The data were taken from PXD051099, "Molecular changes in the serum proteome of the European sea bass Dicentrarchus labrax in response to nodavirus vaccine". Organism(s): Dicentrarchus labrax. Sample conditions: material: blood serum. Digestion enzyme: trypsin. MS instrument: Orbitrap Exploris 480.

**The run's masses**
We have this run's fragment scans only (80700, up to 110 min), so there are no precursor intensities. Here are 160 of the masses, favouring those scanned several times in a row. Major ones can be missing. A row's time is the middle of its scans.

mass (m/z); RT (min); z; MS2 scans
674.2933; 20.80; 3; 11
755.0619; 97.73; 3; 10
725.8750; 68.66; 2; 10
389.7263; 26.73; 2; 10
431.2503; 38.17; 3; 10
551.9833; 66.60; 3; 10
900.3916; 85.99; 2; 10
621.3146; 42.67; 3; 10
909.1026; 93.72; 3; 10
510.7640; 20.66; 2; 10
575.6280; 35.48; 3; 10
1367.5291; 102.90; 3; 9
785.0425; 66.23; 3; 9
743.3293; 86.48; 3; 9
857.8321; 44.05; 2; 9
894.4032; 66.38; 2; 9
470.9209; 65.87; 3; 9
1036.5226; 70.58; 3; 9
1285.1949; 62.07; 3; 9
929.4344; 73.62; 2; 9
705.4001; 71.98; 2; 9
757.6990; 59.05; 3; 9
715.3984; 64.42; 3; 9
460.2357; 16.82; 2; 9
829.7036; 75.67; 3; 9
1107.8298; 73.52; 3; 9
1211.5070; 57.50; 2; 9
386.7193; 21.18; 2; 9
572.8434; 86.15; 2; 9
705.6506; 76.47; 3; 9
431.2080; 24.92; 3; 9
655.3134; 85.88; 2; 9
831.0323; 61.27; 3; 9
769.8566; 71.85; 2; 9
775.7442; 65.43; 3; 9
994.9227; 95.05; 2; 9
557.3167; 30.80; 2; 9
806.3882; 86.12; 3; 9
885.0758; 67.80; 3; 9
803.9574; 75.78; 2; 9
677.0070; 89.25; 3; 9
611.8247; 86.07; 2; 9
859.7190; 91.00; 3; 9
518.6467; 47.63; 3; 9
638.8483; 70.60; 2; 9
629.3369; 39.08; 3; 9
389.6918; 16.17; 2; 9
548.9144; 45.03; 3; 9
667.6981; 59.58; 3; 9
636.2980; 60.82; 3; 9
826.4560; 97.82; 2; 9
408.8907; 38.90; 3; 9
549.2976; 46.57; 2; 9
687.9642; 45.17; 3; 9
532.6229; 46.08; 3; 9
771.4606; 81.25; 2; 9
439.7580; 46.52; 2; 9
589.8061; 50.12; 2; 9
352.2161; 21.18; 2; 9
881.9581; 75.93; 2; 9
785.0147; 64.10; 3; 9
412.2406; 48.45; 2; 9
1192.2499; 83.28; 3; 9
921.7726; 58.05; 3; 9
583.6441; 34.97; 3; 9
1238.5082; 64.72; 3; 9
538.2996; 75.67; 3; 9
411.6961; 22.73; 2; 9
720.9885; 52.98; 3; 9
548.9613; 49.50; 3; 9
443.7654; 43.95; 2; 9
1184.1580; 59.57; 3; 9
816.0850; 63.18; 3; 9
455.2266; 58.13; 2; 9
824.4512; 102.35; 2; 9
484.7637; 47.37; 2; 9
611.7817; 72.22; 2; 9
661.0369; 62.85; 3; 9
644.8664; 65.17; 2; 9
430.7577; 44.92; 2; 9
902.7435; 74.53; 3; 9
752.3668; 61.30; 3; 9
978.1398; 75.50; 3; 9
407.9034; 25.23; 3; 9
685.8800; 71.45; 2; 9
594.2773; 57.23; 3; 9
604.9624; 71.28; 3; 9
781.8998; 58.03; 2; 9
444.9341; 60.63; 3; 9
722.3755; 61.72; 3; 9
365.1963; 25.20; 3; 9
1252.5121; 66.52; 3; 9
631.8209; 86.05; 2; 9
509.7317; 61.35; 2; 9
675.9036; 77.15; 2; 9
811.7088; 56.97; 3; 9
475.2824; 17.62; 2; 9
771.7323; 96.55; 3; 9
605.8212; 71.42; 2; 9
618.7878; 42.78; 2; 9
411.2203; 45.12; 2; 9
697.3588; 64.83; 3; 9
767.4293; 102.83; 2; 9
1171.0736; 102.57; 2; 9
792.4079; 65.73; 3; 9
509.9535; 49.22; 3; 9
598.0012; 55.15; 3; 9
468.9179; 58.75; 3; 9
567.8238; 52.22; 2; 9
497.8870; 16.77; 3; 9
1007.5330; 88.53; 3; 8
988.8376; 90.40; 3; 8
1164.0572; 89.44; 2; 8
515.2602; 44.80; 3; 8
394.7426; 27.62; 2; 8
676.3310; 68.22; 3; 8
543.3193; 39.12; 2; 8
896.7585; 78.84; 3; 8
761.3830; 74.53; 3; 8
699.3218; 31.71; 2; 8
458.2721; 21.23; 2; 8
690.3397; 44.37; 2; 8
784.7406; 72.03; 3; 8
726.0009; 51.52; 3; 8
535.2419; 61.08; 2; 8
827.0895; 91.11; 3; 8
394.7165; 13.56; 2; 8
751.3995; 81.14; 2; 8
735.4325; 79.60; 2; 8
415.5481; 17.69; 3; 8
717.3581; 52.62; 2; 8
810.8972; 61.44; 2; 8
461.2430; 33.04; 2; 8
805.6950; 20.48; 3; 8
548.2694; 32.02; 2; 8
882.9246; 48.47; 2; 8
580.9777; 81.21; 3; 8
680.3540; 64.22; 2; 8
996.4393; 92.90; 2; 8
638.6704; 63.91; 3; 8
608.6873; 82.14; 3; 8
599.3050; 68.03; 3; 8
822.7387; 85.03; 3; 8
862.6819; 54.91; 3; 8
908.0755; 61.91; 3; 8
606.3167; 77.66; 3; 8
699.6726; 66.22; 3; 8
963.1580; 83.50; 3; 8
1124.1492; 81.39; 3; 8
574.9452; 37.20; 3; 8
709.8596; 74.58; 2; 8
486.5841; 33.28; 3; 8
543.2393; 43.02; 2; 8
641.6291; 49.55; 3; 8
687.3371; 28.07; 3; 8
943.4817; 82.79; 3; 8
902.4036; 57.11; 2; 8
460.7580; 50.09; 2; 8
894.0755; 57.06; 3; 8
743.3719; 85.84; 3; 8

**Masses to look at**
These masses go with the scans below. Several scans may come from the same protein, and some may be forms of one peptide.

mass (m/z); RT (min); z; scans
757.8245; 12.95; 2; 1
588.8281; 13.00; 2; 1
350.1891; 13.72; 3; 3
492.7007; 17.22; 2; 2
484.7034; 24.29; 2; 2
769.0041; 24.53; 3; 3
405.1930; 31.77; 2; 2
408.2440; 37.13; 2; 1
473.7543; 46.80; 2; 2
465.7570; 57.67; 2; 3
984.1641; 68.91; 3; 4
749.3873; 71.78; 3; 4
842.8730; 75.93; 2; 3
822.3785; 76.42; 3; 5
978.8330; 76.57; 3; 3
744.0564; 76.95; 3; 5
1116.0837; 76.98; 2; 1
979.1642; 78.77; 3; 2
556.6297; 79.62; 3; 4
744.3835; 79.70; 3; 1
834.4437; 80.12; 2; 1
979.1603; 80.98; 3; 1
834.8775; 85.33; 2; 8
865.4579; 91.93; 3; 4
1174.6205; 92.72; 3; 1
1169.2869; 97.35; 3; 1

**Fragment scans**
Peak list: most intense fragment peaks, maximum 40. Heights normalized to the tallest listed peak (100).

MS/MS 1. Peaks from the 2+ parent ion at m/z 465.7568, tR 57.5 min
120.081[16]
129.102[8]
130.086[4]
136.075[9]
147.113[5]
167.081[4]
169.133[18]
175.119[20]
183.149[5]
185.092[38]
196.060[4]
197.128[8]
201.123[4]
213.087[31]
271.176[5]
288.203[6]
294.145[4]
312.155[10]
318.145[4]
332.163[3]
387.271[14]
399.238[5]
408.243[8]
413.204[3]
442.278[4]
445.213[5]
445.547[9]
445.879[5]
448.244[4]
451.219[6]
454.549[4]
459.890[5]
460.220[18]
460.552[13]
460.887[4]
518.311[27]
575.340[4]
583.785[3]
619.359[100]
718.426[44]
Fragment annotation: 175.119 = y1 +R, 288.203 = y2 +L, 387.271 = y3 +V, 518.311 = y4 +M, 619.359 = y5 +T, 718.426 = y6 +V, 408.243 = y7++ +P, 213.087 = b2 +DP, 312.155 = b3 +V, 413.204 = b4 +T, 271.176 = y2-NH3, 399.238 = y7-H2O++, 294.145 = b3-H2O, 185.092 = a2, 169.133 = int PV-CO, 197.128 = int PV, 201.123 = int VT, 332.163 = int VTM
Possible identities: {"DPVTMVLR": "99%"}
Protein: Complement component 5 (A0A8P4K0Z8)

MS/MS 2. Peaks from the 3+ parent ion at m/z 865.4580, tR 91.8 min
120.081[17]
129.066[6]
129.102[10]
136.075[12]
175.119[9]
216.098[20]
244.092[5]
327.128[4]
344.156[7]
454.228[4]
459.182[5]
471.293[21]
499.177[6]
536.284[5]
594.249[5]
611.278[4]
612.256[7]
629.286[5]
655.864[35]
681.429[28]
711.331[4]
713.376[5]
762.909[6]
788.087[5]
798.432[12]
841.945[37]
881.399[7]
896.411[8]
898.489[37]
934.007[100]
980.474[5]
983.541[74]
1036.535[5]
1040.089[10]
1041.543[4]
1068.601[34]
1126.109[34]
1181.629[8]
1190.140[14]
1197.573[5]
Fragment annotation: 175.119 = y1 +R, 536.284 = y4 +PTY, 655.864 = y11++, 713.376 = y12++ +D, 762.909 = y13++ +V, 798.432 = y14++ +A, 841.945 = y15++ +S, 898.489 = y16++ +L, 934.007 = y17++ +A, 983.541 = y18++ +V, 1040.089 = y19++ +L, 1068.601 = y20++ +G, 1126.109 = y21++ +D, 1190.140 = y22++ +Q, 216.098 = b2 +TN, 344.156 = b3 +Q, 459.182 = b4 +D, 629.286 = b6 +GL, 1181.629 = y22-NH3++, 327.128 = b3-NH3, 499.177 = b5-NH3, 611.278 = b6-H2O, 612.256 = b6-NH3, 711.331 = b7-NH3, 244.092 = int QD, 120.081 = F immonium, 136.075 = Y immonium
Possible identities: {"TNQDGLVALSAVDSGLFTLRPTYR": "99%"}
Protein: Complement component 5 (A0A8P4K0Z8)

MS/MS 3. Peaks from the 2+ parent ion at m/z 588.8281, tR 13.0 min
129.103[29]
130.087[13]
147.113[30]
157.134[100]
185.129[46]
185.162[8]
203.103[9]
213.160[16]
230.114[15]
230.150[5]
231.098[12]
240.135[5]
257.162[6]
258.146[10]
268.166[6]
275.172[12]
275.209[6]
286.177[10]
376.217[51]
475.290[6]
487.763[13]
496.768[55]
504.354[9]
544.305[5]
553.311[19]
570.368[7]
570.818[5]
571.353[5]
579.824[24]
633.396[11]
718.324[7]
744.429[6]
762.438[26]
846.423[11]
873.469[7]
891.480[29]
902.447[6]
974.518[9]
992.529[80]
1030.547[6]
Fragment annotation: 147.113 = y1 +K, 275.209 = y2 +K, 504.354 = y4 +KT, 633.396 = y5 +E, 762.438 = y6 +E, 891.480 = y7 +E, 992.529 = y8 +T, 496.768 = y8++, 553.311 = y9++ +L, 185.129 = b2 +AL, 286.177 = b3 +T, 902.447 = b8, 1030.547 = b9 +K, 129.103 = y1-H2O, 130.087 = y1-NH3, 744.429 = y6-H2O, 873.469 = y7-H2O, 974.518 = y8-H2O, 487.763 = y8-H2O++, 544.305 = y9-H2O++, 268.166 = b3-H2O, 157.134 = a2, 579.824 = precursor-H2O++, 203.103 = int TE-CO, 230.150 = int KT, 231.098 = int TE, 240.135 = int EK-H2O, 258.146 = int EK
Possible identities: {"ALTEEEKTKK": "99%"}
Protein: Complement component 5 (A0A8P4K0Z8)

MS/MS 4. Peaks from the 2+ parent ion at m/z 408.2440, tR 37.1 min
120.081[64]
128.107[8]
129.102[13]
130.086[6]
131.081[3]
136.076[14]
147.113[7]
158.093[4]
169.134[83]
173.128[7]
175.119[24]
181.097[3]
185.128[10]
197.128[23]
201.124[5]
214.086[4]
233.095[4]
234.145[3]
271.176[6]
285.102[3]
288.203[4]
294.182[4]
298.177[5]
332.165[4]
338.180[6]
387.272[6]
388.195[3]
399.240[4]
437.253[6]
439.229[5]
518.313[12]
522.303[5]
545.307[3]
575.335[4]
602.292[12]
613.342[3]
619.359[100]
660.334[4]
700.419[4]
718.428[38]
Relative to scan 1, this peptide measures about 115.03 Da lighter. Shared peaks include that scan's y1, y2, y3, y4, y5 and y6. Shifted by that mass: scan 1's b3 to 197.128 (b2 here), b4 to 298.177 (b3 here).
Fragment annotation: 175.119 = y1 +R, 288.203 = y2 +L, 387.272 = y3 +V, 518.313 = y4 +M, 619.359 = y5 +T, 718.428 = y6 +V, 197.128 = b2 +PV, 298.177 = b3 +T, 158.093 = y1-NH3, 271.176 = y2-NH3, 700.419 = y6-H2O, 169.134 = a2, 399.240 = precursor-H2O++, 173.128 = int VT-CO, 201.124 = int VT, 233.095 = int TM, 332.165 = int VTM
Possible identities: {"PVTMVLR": "99%"}
Protein: Complement component 5 (A0A8P4K0Z8)

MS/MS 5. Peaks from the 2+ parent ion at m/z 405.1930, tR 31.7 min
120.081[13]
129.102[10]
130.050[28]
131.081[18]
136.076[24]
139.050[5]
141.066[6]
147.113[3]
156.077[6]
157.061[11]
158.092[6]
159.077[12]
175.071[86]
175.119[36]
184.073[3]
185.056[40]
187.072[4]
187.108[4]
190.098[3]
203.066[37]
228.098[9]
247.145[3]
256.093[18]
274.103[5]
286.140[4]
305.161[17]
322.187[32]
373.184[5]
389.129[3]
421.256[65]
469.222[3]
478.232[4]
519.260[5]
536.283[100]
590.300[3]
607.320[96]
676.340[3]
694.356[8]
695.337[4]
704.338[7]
Fragment annotation: 175.119 = y1 +R, 322.187 = y2 +F, 421.256 = y3 +V, 536.283 = y4 +D, 607.320 = y5 +A, 694.356 = y6 +S, 203.066 = b2 +DS, 274.103 = b3 +A, 389.129 = b4 +D, 158.092 = y1-NH3, 305.161 = y2-NH3, 519.260 = y4-NH3, 676.340 = y6-H2O, 185.056 = b2-H2O, 256.093 = b3-H2O, 175.071 = a2, 131.081 = int SA-CO, 141.066 = int SA-H2O, 159.077 = int SA, 187.072 = int AD, 247.145 = int VF, 286.140 = int ADV, 120.081 = F immonium
Possible identities: {"DSADVFR": "95%"}
Protein: Complement component 5 (A0A8P4K0Z8)

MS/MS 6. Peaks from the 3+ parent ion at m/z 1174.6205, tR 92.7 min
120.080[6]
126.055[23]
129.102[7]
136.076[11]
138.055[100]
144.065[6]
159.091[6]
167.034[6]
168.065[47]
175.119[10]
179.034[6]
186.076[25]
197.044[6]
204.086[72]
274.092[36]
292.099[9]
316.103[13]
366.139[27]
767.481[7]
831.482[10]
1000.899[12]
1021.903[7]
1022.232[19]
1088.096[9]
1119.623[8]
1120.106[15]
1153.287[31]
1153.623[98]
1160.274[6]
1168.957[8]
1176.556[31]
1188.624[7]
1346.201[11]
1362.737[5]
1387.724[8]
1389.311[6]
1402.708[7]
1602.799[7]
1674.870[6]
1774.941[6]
Fragment annotation: 175.119 = y1 +R, 831.482 = y7, 1119.623 = y19++, 1346.201 = b25++, 767.481 = y7-CH4SO, 1120.106 = b22-H2O++, 1153.287 = precursor-CH4SO+++, 1168.957 = precursor-NH3+++, 120.080 = F immonium, 136.076 = Y immonium, 1153.623 = precursor-CH4SO+++ isotope
Possible identities: {"TNQDGLVALSAVDSGLFTLRPTYRDPVTM[Oxidation]VLR": "60%"}
Protein: Complement component 5 (A0A8P4K0Z8), if the peptide is right

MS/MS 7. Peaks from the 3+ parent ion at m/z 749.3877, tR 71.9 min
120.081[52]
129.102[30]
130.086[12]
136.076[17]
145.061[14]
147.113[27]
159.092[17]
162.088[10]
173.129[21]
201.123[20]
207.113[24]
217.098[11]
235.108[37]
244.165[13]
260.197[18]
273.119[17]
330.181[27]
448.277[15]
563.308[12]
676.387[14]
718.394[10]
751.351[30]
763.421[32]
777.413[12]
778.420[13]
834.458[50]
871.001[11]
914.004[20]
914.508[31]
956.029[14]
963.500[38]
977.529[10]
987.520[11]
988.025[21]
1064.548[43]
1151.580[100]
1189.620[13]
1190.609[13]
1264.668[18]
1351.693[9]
Fragment annotation: 147.113 = y1 +K, 260.197 = y2 +I, 777.413 = y6, 977.529 = y8 +SL, 1189.620 = y10 +PD, 778.420 = y13++ +RPL, 914.004 = y16++ +SAI, 987.520 = y17++ +M[Oxidation], 145.061 = b2 +SG, 273.119 = b3 +Q, 129.102 = y1-H2O, 130.086 = y1-NH3, 159.092 = W immonium, 914.508 = y16++ isotope, 988.025 = y17++ isotope
Possible identities: {"SGQM[Oxidation]SAIRPLPDSLTTWEIK": "90%"}
Protein: Complement component 5 (A0A8P4K0Z8)
Looks chimeric with: FSISTEASLDSTLK (2+), giving 235.108 = b2, 448.277 = y4, 676.387 = y6, 763.421 = y7, 834.458 = y8, 963.500 = y9, 1064.548 = y10, 1151.580 = y11, 1264.668 = y12, 1351.693 = y13

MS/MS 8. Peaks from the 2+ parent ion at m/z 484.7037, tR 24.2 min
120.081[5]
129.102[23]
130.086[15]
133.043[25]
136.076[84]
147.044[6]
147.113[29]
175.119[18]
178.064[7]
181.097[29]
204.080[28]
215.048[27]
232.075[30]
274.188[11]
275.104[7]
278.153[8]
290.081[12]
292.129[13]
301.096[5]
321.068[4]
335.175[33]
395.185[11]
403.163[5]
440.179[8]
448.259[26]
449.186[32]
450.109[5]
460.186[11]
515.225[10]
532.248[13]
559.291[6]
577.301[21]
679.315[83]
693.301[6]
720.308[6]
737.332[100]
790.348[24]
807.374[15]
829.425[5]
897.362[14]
Fragment annotation: 147.113 = y1 +K, 278.153 = y2 +M, 335.175 = y3 +G, 448.259 = y4 +L, 577.301 = y5 +E, 737.332 = y6 +C[Carbamidomethyl], 897.362 = y7 +C[Carbamidomethyl], 449.186 = y7++, 232.075 = b2 +AC[Carbamidomethyl], 129.102 = y1-H2O, 130.086 = y1-NH3, 559.291 = y5-H2O, 720.308 = y6-NH3, 440.179 = y7-H2O++, 204.080 = a2, 290.081 = int C[Carbamidomethyl]E, 321.068 = int C[Carbamidomethyl]C[Carbamidomethyl], 403.163 = int C[Carbamidomethyl]EL, 450.109 = int C[Carbamidomethyl]C[Carbamidomethyl]E, 460.186 = int C[Carbamidomethyl]ELG, 133.043 = C(cam) immonium
Possible identities: {"AC[Carbamidomethyl]C[Carbamidomethyl]ELGMK": "99%"}
Protein: Complement component 5 (A0A8P4K0Z8)

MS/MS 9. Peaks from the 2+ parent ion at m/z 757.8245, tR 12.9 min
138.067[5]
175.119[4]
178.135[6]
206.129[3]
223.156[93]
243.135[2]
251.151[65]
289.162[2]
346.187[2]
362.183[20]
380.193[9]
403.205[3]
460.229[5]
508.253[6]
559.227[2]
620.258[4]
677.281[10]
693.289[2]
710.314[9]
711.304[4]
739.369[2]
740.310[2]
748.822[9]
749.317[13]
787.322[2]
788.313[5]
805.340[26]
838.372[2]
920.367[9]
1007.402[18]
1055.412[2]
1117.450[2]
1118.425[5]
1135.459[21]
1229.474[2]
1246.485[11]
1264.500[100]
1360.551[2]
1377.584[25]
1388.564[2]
Fragment annotation: 175.119 = y1 +R, 289.162 = y3 +GG, 346.187 = y4 +G, 403.205 = y5 +G, 460.229 = y6 +G, 620.258 = y7 +C[Carbamidomethyl], 677.281 = y8 +G, 805.340 = y9 +Q, 920.367 = y10 +D, 1007.402 = y11 +S, 1135.459 = y12 +Q, 1264.500 = y13 +E, 1377.584 = y14 +I, 251.151 = b2 +HI, 380.193 = b3 +E, 508.253 = b4 +Q, 710.314 = b6 +SD, 838.372 = b7 +Q, 788.313 = y9-NH3, 1117.450 = y12-H2O, 1118.425 = y12-NH3, 559.227 = y12-H2O++, 1246.485 = y13-H2O, 1360.551 = y14-NH3, 362.183 = b3-H2O, 693.289 = b6-NH3, 223.156 = a2, 748.822 = precursor-H2O++, 749.317 = precursor-NH3++, 243.135 = int IE
Possible identities: {"HIEQSDQGC[Carbamidomethyl]GGGGGR": "99%"}
Protein: Complement component 5 (A0A8P4K0Z8)

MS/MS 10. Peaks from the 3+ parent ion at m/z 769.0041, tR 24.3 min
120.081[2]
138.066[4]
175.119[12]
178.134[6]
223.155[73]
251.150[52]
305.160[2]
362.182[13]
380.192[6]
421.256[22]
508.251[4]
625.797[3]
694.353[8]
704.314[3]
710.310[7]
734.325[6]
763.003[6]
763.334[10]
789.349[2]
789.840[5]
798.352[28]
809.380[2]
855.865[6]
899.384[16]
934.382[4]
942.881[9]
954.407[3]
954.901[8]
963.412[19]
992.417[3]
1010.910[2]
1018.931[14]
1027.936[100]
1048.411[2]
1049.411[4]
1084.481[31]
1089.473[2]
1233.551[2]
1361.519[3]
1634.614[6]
Compared with scan 9, the neutral mass is about 790.36 Da heavier. Shared peaks include scan 9's b2, b3, b4, b6 and y1.
Fragment annotation: 175.119 = y1 +R, 421.256 = y3 +VF, 694.353 = y6 +SAD, 809.380 = y7 +D, 625.797 = y13++, 734.325 = y15++ +GC[Carbamidomethyl], 798.352 = y16++ +Q, 855.865 = y17++ +D, 899.384 = y18++ +S, 963.412 = y19++ +Q, 1027.936 = y20++ +E, 1084.481 = y21++ +I, 251.150 = b2 +HI, 380.192 = b3 +E, 508.251 = b4 +Q, 710.310 = b6 +SD, 942.881 = b19++, 992.417 = b20++ +V, 305.160 = y2-NH3, 1233.551 = y13-NH3, 789.349 = y16-H2O++, 789.840 = y16-NH3++, 954.407 = y19-H2O++, 954.901 = y19-NH3++, 1018.931 = y20-H2O++, 362.182 = b3-H2O, 223.155 = a2, 763.003 = precursor-H2O+++, 763.334 = precursor-NH3+++, 120.081 = F immonium
Possible identities: {"HIEQSDQGC[Carbamidomethyl]GGGGGRDSADVFR": "99%"}
Protein: Complement component 5 (A0A8P4K0Z8)

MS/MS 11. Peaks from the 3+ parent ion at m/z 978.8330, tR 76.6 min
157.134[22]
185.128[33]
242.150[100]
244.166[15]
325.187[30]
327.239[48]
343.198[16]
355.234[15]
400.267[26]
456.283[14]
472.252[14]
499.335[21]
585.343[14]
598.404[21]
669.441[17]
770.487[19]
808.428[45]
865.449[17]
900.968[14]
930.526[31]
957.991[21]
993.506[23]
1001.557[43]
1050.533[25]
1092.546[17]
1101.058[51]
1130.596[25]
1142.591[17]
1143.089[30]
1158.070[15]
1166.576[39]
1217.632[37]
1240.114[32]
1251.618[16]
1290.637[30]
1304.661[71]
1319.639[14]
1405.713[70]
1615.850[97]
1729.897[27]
Fragment annotation: 244.166 = y2 +PK, 400.267 = y3 +R, 499.335 = y4 +V, 598.404 = y5 +V, 669.441 = y6 +A, 770.487 = y7 +T, 930.526 = y8 +C[Carbamidomethyl], 1001.557 = y9 +A, 1130.596 = y10 +E, 1217.632 = y11 +S, 1304.661 = y12 +S, 1405.713 = y13 +T, 1615.850 = y15 +PL, 808.428 = y15++, 1729.897 = y16 +N, 865.449 = y16++, 900.968 = y17++ +A, 957.991 = y18++ +N, 993.506 = y19++ +A, 1050.533 = y20++ +N, 1101.058 = y21++ +T, 1166.576 = y22++ +M, 1240.114 = y23++ +F, 1290.637 = y24++ +T, 185.128 = b2 +LA, 242.150 = b3 +G, 355.234 = b4 +L, 456.283 = b5 +T, 1319.639 = b13, 1092.546 = y21-NH3++, 1158.070 = y22-NH3++, 585.343 = b6-H2O, 157.134 = a2, 327.239 = a4, 325.187 = int NPL, 343.198 = int AGLT
Possible identities: {"LAGLTFMTNANANPLTSSEAC[Carbamidomethyl]TAVVRPK": "99%"}
Protein: Complement component 5 (A0A8P4K0Z8)

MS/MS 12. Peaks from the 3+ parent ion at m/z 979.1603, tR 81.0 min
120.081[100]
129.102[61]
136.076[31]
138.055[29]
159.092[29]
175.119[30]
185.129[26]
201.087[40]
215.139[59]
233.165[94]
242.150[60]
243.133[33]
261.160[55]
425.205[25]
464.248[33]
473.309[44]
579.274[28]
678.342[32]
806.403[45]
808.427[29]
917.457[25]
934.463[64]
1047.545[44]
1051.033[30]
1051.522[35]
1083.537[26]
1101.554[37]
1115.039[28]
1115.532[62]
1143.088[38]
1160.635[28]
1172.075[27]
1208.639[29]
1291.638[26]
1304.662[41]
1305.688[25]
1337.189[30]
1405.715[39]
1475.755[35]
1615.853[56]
Fragment annotation: 1304.662 = y12, 1405.715 = y13 +T, 1615.853 = y15 +PL, 808.427 = y15++, 1051.033 = y20++, 1101.554 = y21++ +T, 185.129 = b2 +LA, 242.150 = b3 +G, 129.102 = y1-H2O, 120.081 = F immonium
Possible identities: {"LAGLTFMTNANAN[Deamidated]PLTSSEAC[Carbamidomethyl]TAVVRPK": "30%", "LAGLTFMTNAN[Deamidated]ANPLTSSEAC[Carbamidomethyl]TAVVRPK": "30%", "LAGLTFMTN[Deamidated]ANANPLTSSEAC[Carbamidomethyl]TAVVRPK": "30%"}
The site of the modification is ambiguous.
Protein: Complement component 5 (A0A8P4K0Z8)

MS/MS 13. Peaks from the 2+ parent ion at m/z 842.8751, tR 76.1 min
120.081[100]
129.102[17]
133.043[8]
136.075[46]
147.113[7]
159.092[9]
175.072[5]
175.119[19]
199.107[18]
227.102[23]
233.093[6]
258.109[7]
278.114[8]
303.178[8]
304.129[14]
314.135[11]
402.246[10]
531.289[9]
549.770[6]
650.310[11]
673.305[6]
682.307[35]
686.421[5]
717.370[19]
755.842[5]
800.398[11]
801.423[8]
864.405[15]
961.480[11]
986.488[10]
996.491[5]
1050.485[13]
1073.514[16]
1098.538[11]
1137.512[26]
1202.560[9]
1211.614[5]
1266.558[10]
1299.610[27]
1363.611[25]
Fragment annotation: 175.119 = y1 +R, 303.178 = y2 +Q, 402.246 = y3 +V, 531.289 = y4 +E, 717.370 = y5 +W, 864.405 = y6 +M[Oxidation], 1050.485 = y7 +W, 1137.512 = y8 +S, 1266.558 = y9 +E, 1363.611 = y10 +P, 682.307 = y10++, 755.842 = y11++ +F, 175.072 = b2 +SS, 986.488 = y7-CH4SO, 1073.514 = y8-CH4SO, 1202.560 = y9-CH4SO, 1299.610 = y10-CH4SO, 650.310 = y10-CH4SO++, 673.305 = y10-H2O++, 304.129 = b3-H2O, 199.107 = int PE-CO, 227.102 = int PE, 314.135 = int PES, 120.081 = F immonium, 159.092 = W immonium
Possible identities: {"SSFPESWM[Oxidation]WEVQR": "99%"}
Protein: Complement component 5 (A0A8P4K0Z8)

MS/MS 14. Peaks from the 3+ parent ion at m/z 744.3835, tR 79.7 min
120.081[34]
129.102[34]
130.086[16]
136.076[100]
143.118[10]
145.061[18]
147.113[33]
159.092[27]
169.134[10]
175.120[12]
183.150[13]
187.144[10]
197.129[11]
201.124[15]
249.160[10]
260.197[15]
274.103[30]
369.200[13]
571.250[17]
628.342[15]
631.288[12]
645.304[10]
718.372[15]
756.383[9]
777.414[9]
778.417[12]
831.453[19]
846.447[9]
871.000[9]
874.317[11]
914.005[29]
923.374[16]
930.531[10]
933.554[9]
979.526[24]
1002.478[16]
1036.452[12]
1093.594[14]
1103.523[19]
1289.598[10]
Compared with scan 7, this peptide measures about 15.01 Da lighter. The peaks in common include that scan's b2, y1, y2, y6 and y16++.
Fragment annotation: 147.113 = y1 +K, 260.197 = y2 +I, 777.414 = y6, 914.005 = y16++, 979.526 = y17++ +M, 145.061 = b2 +SG, 274.103 = b3 +Q[Deamidated], 129.102 = y1-H2O, 130.086 = y1-NH3, 159.092 = W immonium
Possible identities: {"SGQ[Deamidated]MSAIRPLPDSLTTWEIK": "90%"}
Protein: Complement component 5 (A0A8P4K0Z8)

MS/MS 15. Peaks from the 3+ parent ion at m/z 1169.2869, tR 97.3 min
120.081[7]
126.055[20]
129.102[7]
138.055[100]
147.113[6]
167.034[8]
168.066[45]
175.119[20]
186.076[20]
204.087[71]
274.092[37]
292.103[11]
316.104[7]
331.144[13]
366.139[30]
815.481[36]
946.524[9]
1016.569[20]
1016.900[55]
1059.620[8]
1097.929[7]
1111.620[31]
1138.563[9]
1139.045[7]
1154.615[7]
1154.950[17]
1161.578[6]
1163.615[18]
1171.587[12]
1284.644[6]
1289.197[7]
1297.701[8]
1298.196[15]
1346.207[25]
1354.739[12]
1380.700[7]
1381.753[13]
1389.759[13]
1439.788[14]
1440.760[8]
Compared with scan 2, this peptide measures about 911.49 Da heavier. Recurring here: scan 2's y1. Shifted by that mass, divided by the ion's charge: that scan's y11++ to 1111.620 (y19++ here), y15++ to 1297.701 (y23++ here), y17++ to 1389.759 (y25++ here).
Fragment annotation: 175.119 = y1 +R, 815.481 = y7, 1111.620 = y19++, 1297.701 = y23++, 1389.759 = y25++ +AL, 1284.644 = b13, 1346.207 = b25++, 1289.197 = y23-NH3++, 1163.615 = precursor-NH3+++, 120.081 = F immonium, 1298.196 = y23++ isotope
Possible identities: {"TNQDGLVALSAVDSGLFTLRPTYRDPVTMVLR": "60%"}
Protein: Complement component 5 (A0A8P4K0Z8), if the peptide is right

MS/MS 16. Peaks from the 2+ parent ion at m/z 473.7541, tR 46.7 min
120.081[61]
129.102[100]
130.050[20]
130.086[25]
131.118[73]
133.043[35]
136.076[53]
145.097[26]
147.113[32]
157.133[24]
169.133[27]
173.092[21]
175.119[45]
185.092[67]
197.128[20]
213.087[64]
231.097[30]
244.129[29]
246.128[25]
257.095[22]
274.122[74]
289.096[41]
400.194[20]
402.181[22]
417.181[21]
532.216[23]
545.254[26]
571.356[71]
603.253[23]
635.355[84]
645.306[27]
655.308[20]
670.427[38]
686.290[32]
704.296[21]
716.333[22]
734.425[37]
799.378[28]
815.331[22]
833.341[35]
Compared with scan 1, the neutral mass is about 15.99 Da heavier. The peaks in common include that scan's b2 and y1. Shifted by that mass: scan 1's y5 to 635.355, y6 to 734.425.
Fragment annotation: 175.119 = y1 +R, 635.355 = y5, 734.425 = y6 +V, 213.087 = b2 +DP, 571.356 = y5-CH4SO, 670.427 = y6-CH4SO, 185.092 = a2
Possible identities: {"DPVTM[Oxidation]VLR": "90%"}
Protein: Complement component 5 (A0A8P4K0Z8)

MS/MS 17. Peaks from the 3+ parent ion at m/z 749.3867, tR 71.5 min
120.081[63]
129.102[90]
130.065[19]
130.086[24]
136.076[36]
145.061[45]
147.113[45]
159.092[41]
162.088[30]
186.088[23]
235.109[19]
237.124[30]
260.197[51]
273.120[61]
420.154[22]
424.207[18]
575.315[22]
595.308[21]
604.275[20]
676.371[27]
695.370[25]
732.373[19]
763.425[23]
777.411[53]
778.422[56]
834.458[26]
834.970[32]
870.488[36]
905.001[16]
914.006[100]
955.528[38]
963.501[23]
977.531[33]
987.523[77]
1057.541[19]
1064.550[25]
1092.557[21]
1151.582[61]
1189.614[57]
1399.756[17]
Same precursor as scan 7 and at about the same time. The peaks in common include that scan's y1, y2, y6, y8, y10, y13++, y16++ and y17++.
Fragment annotation: 147.113 = y1 +K, 260.197 = y2 +I, 575.315 = y4 +WE, 676.371 = y5 +T, 777.411 = y6 +T, 977.531 = y8 +SL, 1092.557 = y9 +D, 1189.614 = y10 +P, 595.308 = y10++, 1399.756 = y12 +PL, 778.422 = y13++ +R, 834.970 = y14++ +I, 870.488 = y15++ +A, 914.006 = y16++ +S, 987.523 = y17++ +M[Oxidation], 145.061 = b2 +SG, 273.120 = b3 +Q, 420.154 = b4 +M[Oxidation], 424.207 = b8++, 1057.541 = b10 +PL, 129.102 = y1-H2O, 130.086 = y1-NH3, 905.001 = y16-H2O++, 955.528 = y17-CH4SO++, 186.088 = int GQ, 159.092 = W immonium
Possible identities: {"SGQM[Oxidation]SAIRPLPDSLTTWEIK": "99%"}
Protein: Complement component 5 (A0A8P4K0Z8)
Looks chimeric with: FSISTEASLDSTLK (2+), giving 235.109 = b2, 763.425 = y7, 834.458 = y8, 963.501 = y9, 1064.550 = y10, 1151.582 = y11

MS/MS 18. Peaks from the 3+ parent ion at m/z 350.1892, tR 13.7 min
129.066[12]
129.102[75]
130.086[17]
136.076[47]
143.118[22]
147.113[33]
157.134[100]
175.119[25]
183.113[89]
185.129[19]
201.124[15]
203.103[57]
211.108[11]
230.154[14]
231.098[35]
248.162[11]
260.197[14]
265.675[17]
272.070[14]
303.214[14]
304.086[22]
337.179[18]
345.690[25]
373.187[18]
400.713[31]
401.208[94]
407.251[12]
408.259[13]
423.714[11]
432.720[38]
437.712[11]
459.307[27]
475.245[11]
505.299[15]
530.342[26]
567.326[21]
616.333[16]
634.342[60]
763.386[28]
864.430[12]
Relative to scan 3, this peptide measures about 128.10 Da lighter. The peaks in common include that scan's b2 and y1. Shifted by that mass, divided by the ion's charge: scan 3's y5 to 505.299 (y4 here), y6 to 634.342 (y5 here), y7 to 763.386 (y6 here), y8 to 864.430 (y7 here), y8++ to 432.720 (y7++ here).
Fragment annotation: 147.113 = y1 +K, 248.162 = y2 +T, 505.299 = y4 +EK, 634.342 = y5 +E, 763.386 = y6 +E, 864.430 = y7 +T, 432.720 = y7++, 185.129 = b2 +AL, 401.208 = b7++, 129.102 = y1-H2O, 130.086 = y1-NH3, 616.333 = y5-H2O, 373.187 = y6-H2O++, 423.714 = y7-H2O++, 157.134 = a2, 203.103 = int TE-CO, 231.098 = int TE
Possible identities: {"ALTEEEKTK": "99%"}
Protein: Complement component 5 (A0A8P4K0Z8)

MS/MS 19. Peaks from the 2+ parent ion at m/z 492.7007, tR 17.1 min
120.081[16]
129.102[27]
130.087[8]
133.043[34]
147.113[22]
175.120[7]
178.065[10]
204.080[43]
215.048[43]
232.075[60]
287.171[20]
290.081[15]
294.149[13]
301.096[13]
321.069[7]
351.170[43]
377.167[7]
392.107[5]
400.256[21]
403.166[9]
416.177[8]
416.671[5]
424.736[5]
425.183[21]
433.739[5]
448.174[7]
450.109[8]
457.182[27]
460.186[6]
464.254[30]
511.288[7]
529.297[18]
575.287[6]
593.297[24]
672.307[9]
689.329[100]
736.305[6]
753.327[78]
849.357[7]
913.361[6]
Compared with scan 8, this peptide measures about 15.99 Da heavier. Recurring here: that scan's b2 and y1. Shifted by that mass: that scan's y2 to 294.149, y3 to 351.170, y4 to 464.254, y5 to 593.297, y6 to 753.327.
Fragment annotation: 147.113 = y1 +K, 294.149 = y2 +M[Oxidation], 351.170 = y3 +G, 464.254 = y4 +L, 593.297 = y5 +E, 753.327 = y6 +C[Carbamidomethyl], 377.167 = y6++, 913.361 = y7 +C[Carbamidomethyl], 457.182 = y7++, 232.075 = b2 +AC[Carbamidomethyl], 392.107 = b3 +C[Carbamidomethyl], 129.102 = y1-H2O, 130.087 = y1-NH3, 287.171 = y3-CH4SO, 400.256 = y4-CH4SO, 529.297 = y5-CH4SO, 575.287 = y5-H2O, 689.329 = y6-CH4SO, 736.305 = y6-NH3, 849.357 = y7-CH4SO, 425.183 = y7-CH4SO++, 448.174 = y7-H2O++, 204.080 = a2, 290.081 = int C[Carbamidomethyl]E, 321.069 = int C[Carbamidomethyl]C[Carbamidomethyl], 403.166 = int C[Carbamidomethyl]EL, 450.109 = int C[Carbamidomethyl]C[Carbamidomethyl]E, 460.186 = int C[Carbamidomethyl]ELG, 133.043 = C(cam) immonium
Possible identities: {"AC[Carbamidomethyl]C[Carbamidomethyl]ELGM[Oxidation]K": "99%"}
Protein: Complement component 5 (A0A8P4K0Z8)

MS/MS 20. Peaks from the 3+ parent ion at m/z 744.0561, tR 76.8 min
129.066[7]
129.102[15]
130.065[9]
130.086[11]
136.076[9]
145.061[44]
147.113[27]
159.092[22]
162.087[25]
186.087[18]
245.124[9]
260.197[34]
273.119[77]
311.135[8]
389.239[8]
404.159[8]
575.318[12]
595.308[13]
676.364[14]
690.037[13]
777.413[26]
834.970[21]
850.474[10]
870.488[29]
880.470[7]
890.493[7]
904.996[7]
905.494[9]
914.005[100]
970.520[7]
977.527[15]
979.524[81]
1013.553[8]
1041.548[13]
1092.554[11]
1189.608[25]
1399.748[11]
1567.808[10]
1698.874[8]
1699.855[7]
Compared with scan 14, this peptide measures about 0.98 Da lighter. The peaks in common include that scan's b2, y1, y2, y6, y16++ and y17++. Shifted by that mass: scan 14's b3 to 273.119.
Fragment annotation: 147.113 = y1 +K, 260.197 = y2 +I, 389.239 = y3 +E, 575.318 = y4 +W, 676.364 = y5 +T, 777.413 = y6 +T, 890.493 = y7 +L, 977.527 = y8 +S, 1092.554 = y9 +D, 1189.608 = y10 +P, 595.308 = y10++, 1399.748 = y12 +PL, 834.970 = y14++ +IR, 870.488 = y15++ +A, 914.005 = y16++ +S, 979.524 = y17++ +M, 145.061 = b2 +SG, 273.119 = b3 +Q, 404.159 = b4 +M, 1041.548 = b10, 129.102 = y1-H2O, 130.086 = y1-NH3, 904.996 = y16-H2O++, 905.494 = y16-NH3++, 970.520 = y17-H2O++, 245.124 = a3, 1013.553 = a10, 186.087 = int GQ, 159.092 = W immonium
Possible identities: {"SGQMSAIRPLPDSLTTWEIK": "99%"}
Protein: Complement component 5 (A0A8P4K0Z8)

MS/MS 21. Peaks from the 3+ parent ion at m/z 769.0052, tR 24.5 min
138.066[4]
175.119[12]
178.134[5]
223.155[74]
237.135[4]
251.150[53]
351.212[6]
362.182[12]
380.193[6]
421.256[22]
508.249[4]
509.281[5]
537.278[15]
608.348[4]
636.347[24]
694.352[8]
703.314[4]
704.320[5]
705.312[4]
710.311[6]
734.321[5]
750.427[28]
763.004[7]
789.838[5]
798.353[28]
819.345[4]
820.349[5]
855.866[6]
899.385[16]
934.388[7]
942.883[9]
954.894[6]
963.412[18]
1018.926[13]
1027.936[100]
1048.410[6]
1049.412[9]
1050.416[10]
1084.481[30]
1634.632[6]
The same precursor as scan 10 and at about the same time. Recurring here: that scan's y6, y15++, y16++, y17++, y18++, y19++, y20++ and y21++.
Fragment annotation: 175.119 = y1 +R, 421.256 = y3 +VF, 694.352 = y6 +SAD, 734.321 = y15++, 798.353 = y16++ +Q, 855.866 = y17++ +D, 899.385 = y18++ +S, 963.412 = y19++ +Q, 1027.936 = y20++ +E, 1084.481 = y21++ +I, 251.150 = b2 +HI, 380.193 = b3 +E, 508.249 = b4 +Q, 710.311 = b6 +SD, 942.883 = b19++, 789.838 = y16-NH3++, 954.894 = y19-NH3++, 1018.926 = y20-H2O++, 362.182 = b3-H2O, 223.155 = a2, 763.004 = precursor-H2O+++
Possible identities: {"HIEQSDQGC[Carbamidomethyl]GGGGGRDSADVFR": "90%"}
Protein: Complement component 5 (A0A8P4K0Z8)

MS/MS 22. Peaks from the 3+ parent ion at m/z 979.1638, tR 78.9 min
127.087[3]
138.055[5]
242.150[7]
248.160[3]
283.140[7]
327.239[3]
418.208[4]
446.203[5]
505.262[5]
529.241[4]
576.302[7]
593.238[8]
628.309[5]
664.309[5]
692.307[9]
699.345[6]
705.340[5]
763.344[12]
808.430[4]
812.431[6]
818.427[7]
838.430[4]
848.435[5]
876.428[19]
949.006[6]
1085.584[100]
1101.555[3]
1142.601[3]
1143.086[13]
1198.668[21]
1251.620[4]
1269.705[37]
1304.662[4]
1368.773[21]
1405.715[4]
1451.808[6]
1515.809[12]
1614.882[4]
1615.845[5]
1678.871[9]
Fragment annotation: 1304.662 = y12, 1405.715 = y13 +T, 1615.845 = y15 +PL, 808.430 = y15++, 242.150 = b3 +LAG
Possible identities: {"LAGLTFMTNANANPLTSSEAC[Carbamidomethyl]TAVVRPK isolated at M+1": "30%", "LAGLTFMTNAN[Deamidated]ANPLTSSEAC[Carbamidomethyl]TAVVRPK": "10%", "LAGLTFMTN[Deamidated]ANANPLTSSEAC[Carbamidomethyl]TAVVRPK": "10%", "LAGLTFMTNANAN[Deamidated]PLTSSEAC[Carbamidomethyl]TAVVRPK": "10%"}
Protein: Complement component 5 (A0A8P4K0Z8), if the peptide is right

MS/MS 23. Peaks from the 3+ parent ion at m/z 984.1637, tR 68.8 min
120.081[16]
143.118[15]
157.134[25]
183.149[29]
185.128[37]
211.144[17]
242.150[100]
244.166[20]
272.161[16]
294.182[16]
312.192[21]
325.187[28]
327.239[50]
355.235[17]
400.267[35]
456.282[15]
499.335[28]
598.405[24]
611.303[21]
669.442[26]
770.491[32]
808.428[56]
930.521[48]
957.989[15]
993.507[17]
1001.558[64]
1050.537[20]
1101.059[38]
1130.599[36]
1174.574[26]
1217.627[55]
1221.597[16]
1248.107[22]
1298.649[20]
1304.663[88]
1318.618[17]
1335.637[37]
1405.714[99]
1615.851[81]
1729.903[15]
Compared with scan 11, the neutral mass is about 15.99 Da heavier. Shared peaks include scan 11's y13, y15, y15++, y16, y18++, y19++, y20++ and y21++. Shifted by that mass, divided by the ion's charge: that scan's b13 to 1335.637, y22++ to 1174.574, y23++ to 1248.107.
Fragment annotation: 244.166 = y2 +PK, 400.267 = y3 +R, 499.335 = y4 +V, 598.405 = y5 +V, 669.442 = y6 +A, 770.491 = y7 +T, 930.521 = y8 +C[Carbamidomethyl], 1001.558 = y9 +A, 1130.599 = y10 +E, 1217.627 = y11 +S, 1304.663 = y12 +S, 1405.714 = y13 +T, 1615.851 = y15 +PL, 808.428 = y15++, 1729.903 = y16 +N, 957.989 = y18++ +NA, 993.507 = y19++ +A, 1050.537 = y20++ +N, 1101.059 = y21++ +T, 1174.574 = y22++ +M[Oxidation], 1248.107 = y23++ +F, 185.128 = b2 +LA, 242.150 = b3 +G, 355.235 = b4 +L, 456.282 = b5 +T, 1221.597 = b12, 1335.637 = b13 +N, 1318.618 = b13-NH3, 157.134 = a2, 327.239 = a4, 183.149 = int PL-CO, 211.144 = int PL, 272.161 = int GLT, 294.182 = int PLT-H2O, 312.192 = int PLT, 325.187 = int NPL, 120.081 = F immonium
Possible identities: {"LAGLTFM[Oxidation]TNANANPLTSSEAC[Carbamidomethyl]TAVVRPK": "99%"}
Protein: Complement component 5 (A0A8P4K0Z8)

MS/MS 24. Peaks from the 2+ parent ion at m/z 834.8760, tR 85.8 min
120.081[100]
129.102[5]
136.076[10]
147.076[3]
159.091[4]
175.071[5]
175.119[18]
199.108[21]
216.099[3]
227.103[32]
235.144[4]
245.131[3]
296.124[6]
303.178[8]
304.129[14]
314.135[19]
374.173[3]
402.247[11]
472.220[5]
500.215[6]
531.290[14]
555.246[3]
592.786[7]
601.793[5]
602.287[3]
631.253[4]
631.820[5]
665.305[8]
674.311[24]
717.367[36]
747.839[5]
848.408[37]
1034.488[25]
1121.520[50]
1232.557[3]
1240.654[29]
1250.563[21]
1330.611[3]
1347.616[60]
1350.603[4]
Compared with scan 13, the neutral mass is about 16.00 Da lighter. Shared peaks include that scan's b2, y1, y2, y3, y4 and y5. Shifted by that mass: that scan's y6 to 848.408, y7 to 1034.488, y8 to 1121.520, y9 to 1250.563, y10 to 1347.616.
Fragment annotation: 175.119 = y1 +R, 303.178 = y2 +Q, 402.247 = y3 +V, 531.290 = y4 +E, 717.367 = y5 +W, 848.408 = y6 +M, 1034.488 = y7 +W, 1121.520 = y8 +S, 1250.563 = y9 +E, 1347.616 = y10 +P, 674.311 = y10++, 747.839 = y11++ +F, 175.071 = b2 +SS, 1232.557 = y9-H2O, 665.305 = y10-H2O++, 304.129 = b3-H2O, 147.076 = a2, 199.108 = int PE-CO, 227.103 = int PE, 245.131 = int FP, 296.124 = int PES-H2O, 314.135 = int PES, 374.173 = int FPE, 500.215 = int PESW, 631.253 = int PESWM, 120.081 = F immonium, 159.091 = W immonium
Possible identities: {"SSFPESWMWEVQR": "99%"}
Protein: Complement component 5 (A0A8P4K0Z8)

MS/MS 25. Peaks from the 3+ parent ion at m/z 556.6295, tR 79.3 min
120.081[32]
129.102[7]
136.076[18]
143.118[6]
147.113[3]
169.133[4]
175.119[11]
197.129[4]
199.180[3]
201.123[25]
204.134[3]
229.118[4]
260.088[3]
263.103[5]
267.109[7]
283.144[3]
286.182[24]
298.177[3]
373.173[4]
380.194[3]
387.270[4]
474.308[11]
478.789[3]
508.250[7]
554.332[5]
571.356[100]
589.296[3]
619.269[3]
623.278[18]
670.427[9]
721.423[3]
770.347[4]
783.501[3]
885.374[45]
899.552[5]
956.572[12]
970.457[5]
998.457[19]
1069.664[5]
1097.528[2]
Fragment annotation: 175.119 = y1 +R, 387.270 = y3 +LV, 474.308 = y4 +S, 571.356 = y5 +P, 286.182 = y5++, 670.427 = y6 +V, 783.501 = y7 +L, 267.109 = b2 +HE, 380.194 = b3 +L, 508.250 = b5 +GA, 623.278 = b6 +D, 770.347 = b7 +F, 885.374 = b8 +D, 998.457 = b9 +L, 1097.528 = b10 +V, 554.332 = y5-NH3, 970.457 = a9, 169.133 = int VP-CO, 197.129 = int VP, 201.123 = int SL, 229.118 = int DL, 263.103 = int DF, 298.177 = int PSL, 120.081 = F immonium
Possible identities: {"HELGADFDLVPSLVR": "99%"}
Protein: Complement component 5 (A0A8P4K0Z8)

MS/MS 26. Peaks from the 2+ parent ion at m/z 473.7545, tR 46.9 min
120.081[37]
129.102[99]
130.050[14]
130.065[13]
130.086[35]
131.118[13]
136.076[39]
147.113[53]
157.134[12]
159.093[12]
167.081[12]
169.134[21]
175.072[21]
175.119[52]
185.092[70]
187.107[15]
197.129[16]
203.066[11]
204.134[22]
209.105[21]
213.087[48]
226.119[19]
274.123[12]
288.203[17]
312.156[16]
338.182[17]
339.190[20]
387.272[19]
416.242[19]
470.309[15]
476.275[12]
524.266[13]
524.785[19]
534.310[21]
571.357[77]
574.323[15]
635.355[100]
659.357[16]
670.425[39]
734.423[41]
Same precursor as scan 16 and at about the same time. Recurring here: that scan's b2, y1, y5 and y6.
Fragment annotation: 175.119 = y1 +R, 288.203 = y2 +L, 387.272 = y3 +V, 534.310 = y4 +M[Oxidation], 635.355 = y5 +T, 734.423 = y6 +V, 416.242 = y7++ +P, 213.087 = b2 +DP, 312.156 = b3 +V, 470.309 = y4-CH4SO, 571.357 = y5-CH4SO, 670.425 = y6-CH4SO, 185.092 = a2
Possible identities: {"DPVTM[Oxidation]VLR": "99%"}
Protein: Complement component 5 (A0A8P4K0Z8)

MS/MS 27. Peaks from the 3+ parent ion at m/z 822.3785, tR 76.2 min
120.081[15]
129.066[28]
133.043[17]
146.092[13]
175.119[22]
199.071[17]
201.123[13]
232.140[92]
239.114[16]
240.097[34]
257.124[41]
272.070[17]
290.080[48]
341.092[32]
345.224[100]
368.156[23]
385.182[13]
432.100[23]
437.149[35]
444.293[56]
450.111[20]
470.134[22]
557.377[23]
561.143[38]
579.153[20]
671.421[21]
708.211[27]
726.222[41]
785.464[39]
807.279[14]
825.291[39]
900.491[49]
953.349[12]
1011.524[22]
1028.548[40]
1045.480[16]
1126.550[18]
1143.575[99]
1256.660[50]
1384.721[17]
Fragment annotation: 175.119 = y1 +R, 232.140 = y2 +G, 345.224 = y3 +L, 444.293 = y4 +V, 557.377 = y5 +L, 671.421 = y6 +N, 785.464 = y7 +N, 900.491 = y8 +D, 1028.548 = y9 +Q, 1143.575 = y10 +D, 1256.660 = y11 +L, 1384.721 = y12 +Q, 290.080 = b2 +EC[Carbamidomethyl], 450.111 = b3 +C[Carbamidomethyl], 579.153 = b4 +E, 726.222 = b5 +F, 825.291 = b6 +V, 953.349 = b7 +Q, 1011.524 = y9-NH3, 1126.550 = y10-NH3, 272.070 = b2-H2O, 432.100 = b3-H2O, 561.143 = b4-H2O, 708.211 = b5-H2O, 807.279 = b6-H2O, 257.124 = int QQ, 385.182 = int QQQ, 437.149 = int C[Carbamidomethyl]EF, 120.081 = F immonium, 133.043 = C(cam) immonium
Possible identities: {"EC[Carbamidomethyl]C[Carbamidomethyl]EFVQQQLDQDNNLVLGR": "99%"}
Protein: Complement component 5 (A0A8P4K0Z8)

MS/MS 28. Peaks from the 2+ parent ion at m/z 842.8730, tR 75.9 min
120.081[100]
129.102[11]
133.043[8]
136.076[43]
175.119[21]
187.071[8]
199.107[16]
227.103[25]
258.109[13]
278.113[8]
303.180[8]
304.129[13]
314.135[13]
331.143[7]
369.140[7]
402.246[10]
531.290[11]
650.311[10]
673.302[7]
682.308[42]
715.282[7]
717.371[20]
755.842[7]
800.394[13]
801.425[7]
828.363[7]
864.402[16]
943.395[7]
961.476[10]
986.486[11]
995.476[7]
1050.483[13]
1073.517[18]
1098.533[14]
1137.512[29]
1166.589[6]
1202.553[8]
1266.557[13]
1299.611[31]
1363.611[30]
The same precursor as scan 13 and at about the same time. Recurring here: that scan's y5, y6, y7, y8, y9, y10, y10++ and y11++.
Fragment annotation: 175.119 = y1 +R, 303.180 = y2 +Q, 402.246 = y3 +V, 531.290 = y4 +E, 717.371 = y5 +W, 864.402 = y6 +M[Oxidation], 1050.483 = y7 +W, 1137.512 = y8 +S, 1266.557 = y9 +E, 1363.611 = y10 +P, 682.308 = y10++, 755.842 = y11++ +F, 986.486 = y7-CH4SO, 1073.517 = y8-CH4SO, 1202.553 = y9-CH4SO, 1299.611 = y10-CH4SO, 650.311 = y10-CH4SO++, 673.302 = y10-H2O++, 304.129 = b3-H2O, 199.107 = int PE-CO, 227.103 = int PE, 314.135 = int PES, 120.081 = F immonium
Possible identities: {"SSFPESWM[Oxidation]WEVQR": "99%"}
Protein: Complement component 5 (A0A8P4K0Z8)

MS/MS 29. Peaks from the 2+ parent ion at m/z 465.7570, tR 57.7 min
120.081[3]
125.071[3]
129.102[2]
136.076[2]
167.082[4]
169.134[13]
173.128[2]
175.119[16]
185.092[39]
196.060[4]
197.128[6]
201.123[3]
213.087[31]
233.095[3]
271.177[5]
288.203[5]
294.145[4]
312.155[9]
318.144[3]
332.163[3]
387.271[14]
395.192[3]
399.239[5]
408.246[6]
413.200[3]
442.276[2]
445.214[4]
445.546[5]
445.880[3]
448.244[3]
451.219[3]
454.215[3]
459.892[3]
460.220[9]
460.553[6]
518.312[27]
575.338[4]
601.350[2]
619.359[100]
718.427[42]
Same precursor as scan 1 and at about the same time. Shared peaks include that scan's b4, y1, y2, y3, y4, y5, y6 and y7++.
Fragment annotation: 175.119 = y1 +R, 288.203 = y2 +L, 387.271 = y3 +V, 518.312 = y4 +M, 619.359 = y5 +T, 718.427 = y6 +V, 408.246 = y7++ +P, 213.087 = b2 +DP, 312.155 = b3 +V, 413.200 = b4 +T, 271.177 = y2-NH3, 601.350 = y5-H2O, 399.239 = y7-H2O++, 294.145 = b3-H2O, 395.192 = b4-H2O, 185.092 = a2, 169.134 = int PV-CO, 173.128 = int VT-CO, 197.128 = int PV, 201.123 = int VT, 233.095 = int TM, 332.163 = int VTM
Possible identities: {"DPVTMVLR": "99%"}
Protein: Complement component 5 (A0A8P4K0Z8)

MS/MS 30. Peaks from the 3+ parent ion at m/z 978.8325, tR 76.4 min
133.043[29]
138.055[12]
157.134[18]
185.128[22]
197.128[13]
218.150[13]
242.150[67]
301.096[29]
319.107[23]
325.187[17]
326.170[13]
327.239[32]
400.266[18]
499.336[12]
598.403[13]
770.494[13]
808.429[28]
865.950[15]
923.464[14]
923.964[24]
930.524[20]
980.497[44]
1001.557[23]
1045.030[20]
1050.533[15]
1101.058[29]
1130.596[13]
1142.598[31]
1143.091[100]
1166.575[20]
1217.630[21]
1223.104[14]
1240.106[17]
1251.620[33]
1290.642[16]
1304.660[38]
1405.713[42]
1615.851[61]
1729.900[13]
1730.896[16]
The same precursor as scan 11 and at about the same time. Recurring here: scan 11's y15, y15++, y16, y20++, y21++, y22++, y23++ and y24++.
Fragment annotation: 400.266 = y3 +RPK, 499.336 = y4 +V, 598.403 = y5 +V, 770.494 = y7 +TA, 930.524 = y8 +C[Carbamidomethyl], 1001.557 = y9 +A, 1130.596 = y10 +E, 1217.630 = y11 +S, 1304.660 = y12 +S, 1405.713 = y13 +T, 1615.851 = y15 +PL, 808.429 = y15++, 1729.900 = y16 +N, 1050.533 = y20++, 1101.058 = y21++ +T, 1166.575 = y22++ +M, 1240.106 = y23++ +F, 1290.642 = y24++ +T, 185.128 = b2 +LA, 242.150 = b3 +G, 157.134 = a2, 325.187 = int NPL, 133.043 = C(cam) immonium, 1730.896 = y16 isotope
Possible identities: {"LAGLTFMTNANANPLTSSEAC[Carbamidomethyl]TAVVRPK": "99%"}
Protein: Complement component 5 (A0A8P4K0Z8)

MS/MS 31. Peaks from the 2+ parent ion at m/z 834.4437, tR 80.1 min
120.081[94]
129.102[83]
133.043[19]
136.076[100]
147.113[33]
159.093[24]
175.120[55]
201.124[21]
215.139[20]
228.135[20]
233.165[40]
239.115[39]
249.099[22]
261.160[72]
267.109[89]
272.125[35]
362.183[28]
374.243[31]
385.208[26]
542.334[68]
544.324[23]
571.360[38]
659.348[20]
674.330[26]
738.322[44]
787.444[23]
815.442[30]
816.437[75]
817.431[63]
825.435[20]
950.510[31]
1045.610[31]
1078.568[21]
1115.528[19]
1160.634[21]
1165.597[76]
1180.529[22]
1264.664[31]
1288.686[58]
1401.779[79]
Same neutral mass as scan 25, in a different charge state. Shared peaks include scan 25's b2, y1 and y5.
Fragment annotation: 175.120 = y1 +R, 571.360 = y5, 1045.610 = y9, 1160.634 = y10 +D, 1288.686 = y12 +GA, 1401.779 = y13 +L, 267.109 = b2 +HE, 249.099 = b2-H2O, 362.183 = b3-H2O, 239.115 = a2, 825.435 = precursor-H2O++, 120.081 = F immonium
Possible identities: {"HELGADFDLVPSLVR": "90%"}
Protein: Complement component 5 (A0A8P4K0Z8)

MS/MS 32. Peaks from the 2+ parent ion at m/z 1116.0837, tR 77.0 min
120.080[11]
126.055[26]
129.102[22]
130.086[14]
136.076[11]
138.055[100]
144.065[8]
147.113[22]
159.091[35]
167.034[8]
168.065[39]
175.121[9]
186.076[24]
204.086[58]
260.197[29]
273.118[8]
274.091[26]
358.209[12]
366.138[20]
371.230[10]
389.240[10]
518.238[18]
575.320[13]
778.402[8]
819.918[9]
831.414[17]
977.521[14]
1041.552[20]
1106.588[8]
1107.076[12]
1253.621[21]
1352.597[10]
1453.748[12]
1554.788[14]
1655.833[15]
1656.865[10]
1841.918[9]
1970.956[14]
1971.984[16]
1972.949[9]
Fragment annotation: 147.113 = y1 +K, 260.197 = y2 +I, 389.240 = y3 +E, 575.320 = y4 +W, 977.521 = y8, 273.118 = b3 +SGQ, 831.414 = b8, 1041.552 = b10 +PL, 1253.621 = b12 +PD, 1453.748 = b14 +SL, 1554.788 = b15 +T, 1655.833 = b16 +T, 1841.918 = b17 +W, 1970.956 = b18 +E, 129.102 = y1-H2O, 130.086 = y1-NH3, 371.230 = y3-H2O, 819.918 = b16-NH3++, 1106.588 = precursor-H2O++, 1107.076 = precursor-NH3++, 159.091 = W immonium
Possible identities: {"SGQMSAIRPLPDSLTTWEIK isolated at M+1": "99%"}
Protein: Complement component 5 (A0A8P4K0Z8)

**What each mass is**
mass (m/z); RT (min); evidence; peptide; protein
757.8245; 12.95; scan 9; HIEQSDQGC[Carbamidomethyl]GGGGGR; Complement component 5 (A0A8P4K0Z8)
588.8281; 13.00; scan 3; ALTEEEKTKK; Complement component 5 (A0A8P4K0Z8)
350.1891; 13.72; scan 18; ALTEEEKTK; Complement component 5 (A0A8P4K0Z8)
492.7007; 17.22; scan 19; AC[Carbamidomethyl]C[Carbamidomethyl]ELGM[Oxidation]K; Complement component 5 (A0A8P4K0Z8)
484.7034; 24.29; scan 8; AC[Carbamidomethyl]C[Carbamidomethyl]ELGMK; Complement component 5 (A0A8P4K0Z8)
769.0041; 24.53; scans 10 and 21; HIEQSDQGC[Carbamidomethyl]GGGGGRDSADVFR; Complement component 5 (A0A8P4K0Z8)
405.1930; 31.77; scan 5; DSADVFR; Complement component 5 (A0A8P4K0Z8)
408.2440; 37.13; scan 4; PVTMVLR; Complement component 5 (A0A8P4K0Z8)
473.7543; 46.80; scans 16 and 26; DPVTM[Oxidation]VLR; Complement component 5 (A0A8P4K0Z8)
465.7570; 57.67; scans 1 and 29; DPVTMVLR; Complement component 5 (A0A8P4K0Z8)
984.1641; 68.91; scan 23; LAGLTFM[Oxidation]TNANANPLTSSEAC[Carbamidomethyl]TAVVRPK; Complement component 5 (A0A8P4K0Z8)
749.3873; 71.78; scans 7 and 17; SGQM[Oxidation]SAIRPLPDSLTTWEIK; Complement component 5 (A0A8P4K0Z8)
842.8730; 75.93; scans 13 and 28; SSFPESWM[Oxidation]WEVQR; Complement component 5 (A0A8P4K0Z8)
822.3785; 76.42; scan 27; EC[Carbamidomethyl]C[Carbamidomethyl]EFVQQQLDQDNNLVLGR; Complement component 5 (A0A8P4K0Z8)
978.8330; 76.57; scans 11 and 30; LAGLTFMTNANANPLTSSEAC[Carbamidomethyl]TAVVRPK; Complement component 5 (A0A8P4K0Z8)
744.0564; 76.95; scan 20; SGQMSAIRPLPDSLTTWEIK; Complement component 5 (A0A8P4K0Z8)
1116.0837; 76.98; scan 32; SGQMSAIRPLPDSLTTWEIK isolated at M+1; Complement component 5 (A0A8P4K0Z8)
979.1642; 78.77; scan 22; LAGLTFMTNANANPLTSSEAC[Carbamidomethyl]TAVVRPK isolated at M+1 (only a guess); Complement component 5 (A0A8P4K0Z8), if the peptide is right
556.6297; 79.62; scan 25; HELGADFDLVPSLVR; Complement component 5 (A0A8P4K0Z8)
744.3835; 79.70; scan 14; SGQ[Deamidated]MSAIRPLPDSLTTWEIK; Complement component 5 (A0A8P4K0Z8)
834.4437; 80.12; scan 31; HELGADFDLVPSLVR; Complement component 5 (A0A8P4K0Z8)
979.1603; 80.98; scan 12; LAGLTFMTNANAN[Deamidated]PLTSSEAC[Carbamidomethyl]TAVVRPK (site uncertain); Complement component 5 (A0A8P4K0Z8)
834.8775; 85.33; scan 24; SSFPESWMWEVQR; Complement component 5 (A0A8P4K0Z8)
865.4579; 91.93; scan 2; TNQDGLVALSAVDSGLFTLRPTYR; Complement component 5 (A0A8P4K0Z8)
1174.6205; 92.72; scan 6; TNQDGLVALSAVDSGLFTLRPTYRDPVTM[Oxidation]VLR (uncertain); Complement component 5 (A0A8P4K0Z8), if the peptide is right
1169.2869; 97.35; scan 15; TNQDGLVALSAVDSGLFTLRPTYRDPVTMVLR (uncertain); Complement component 5 (A0A8P4K0Z8), if the peptide is right

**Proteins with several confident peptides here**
- Scans 1, 2, 3, 4, 5, 7, 8, 9, 10, 11, 12, 13, 14, 16, 17, 18, 19, 20, 21, 23, 24, 25, 26, 27, 28, 29, 30, 31 and 32: 14 peptides of Complement component 5 (A0A8P4K0Z8). These scans cover residues 635-716, 718-727, 736-743, 771-818 and 821-840 of its 1730 residues. Scans 6, 15 and 22 may belong here too.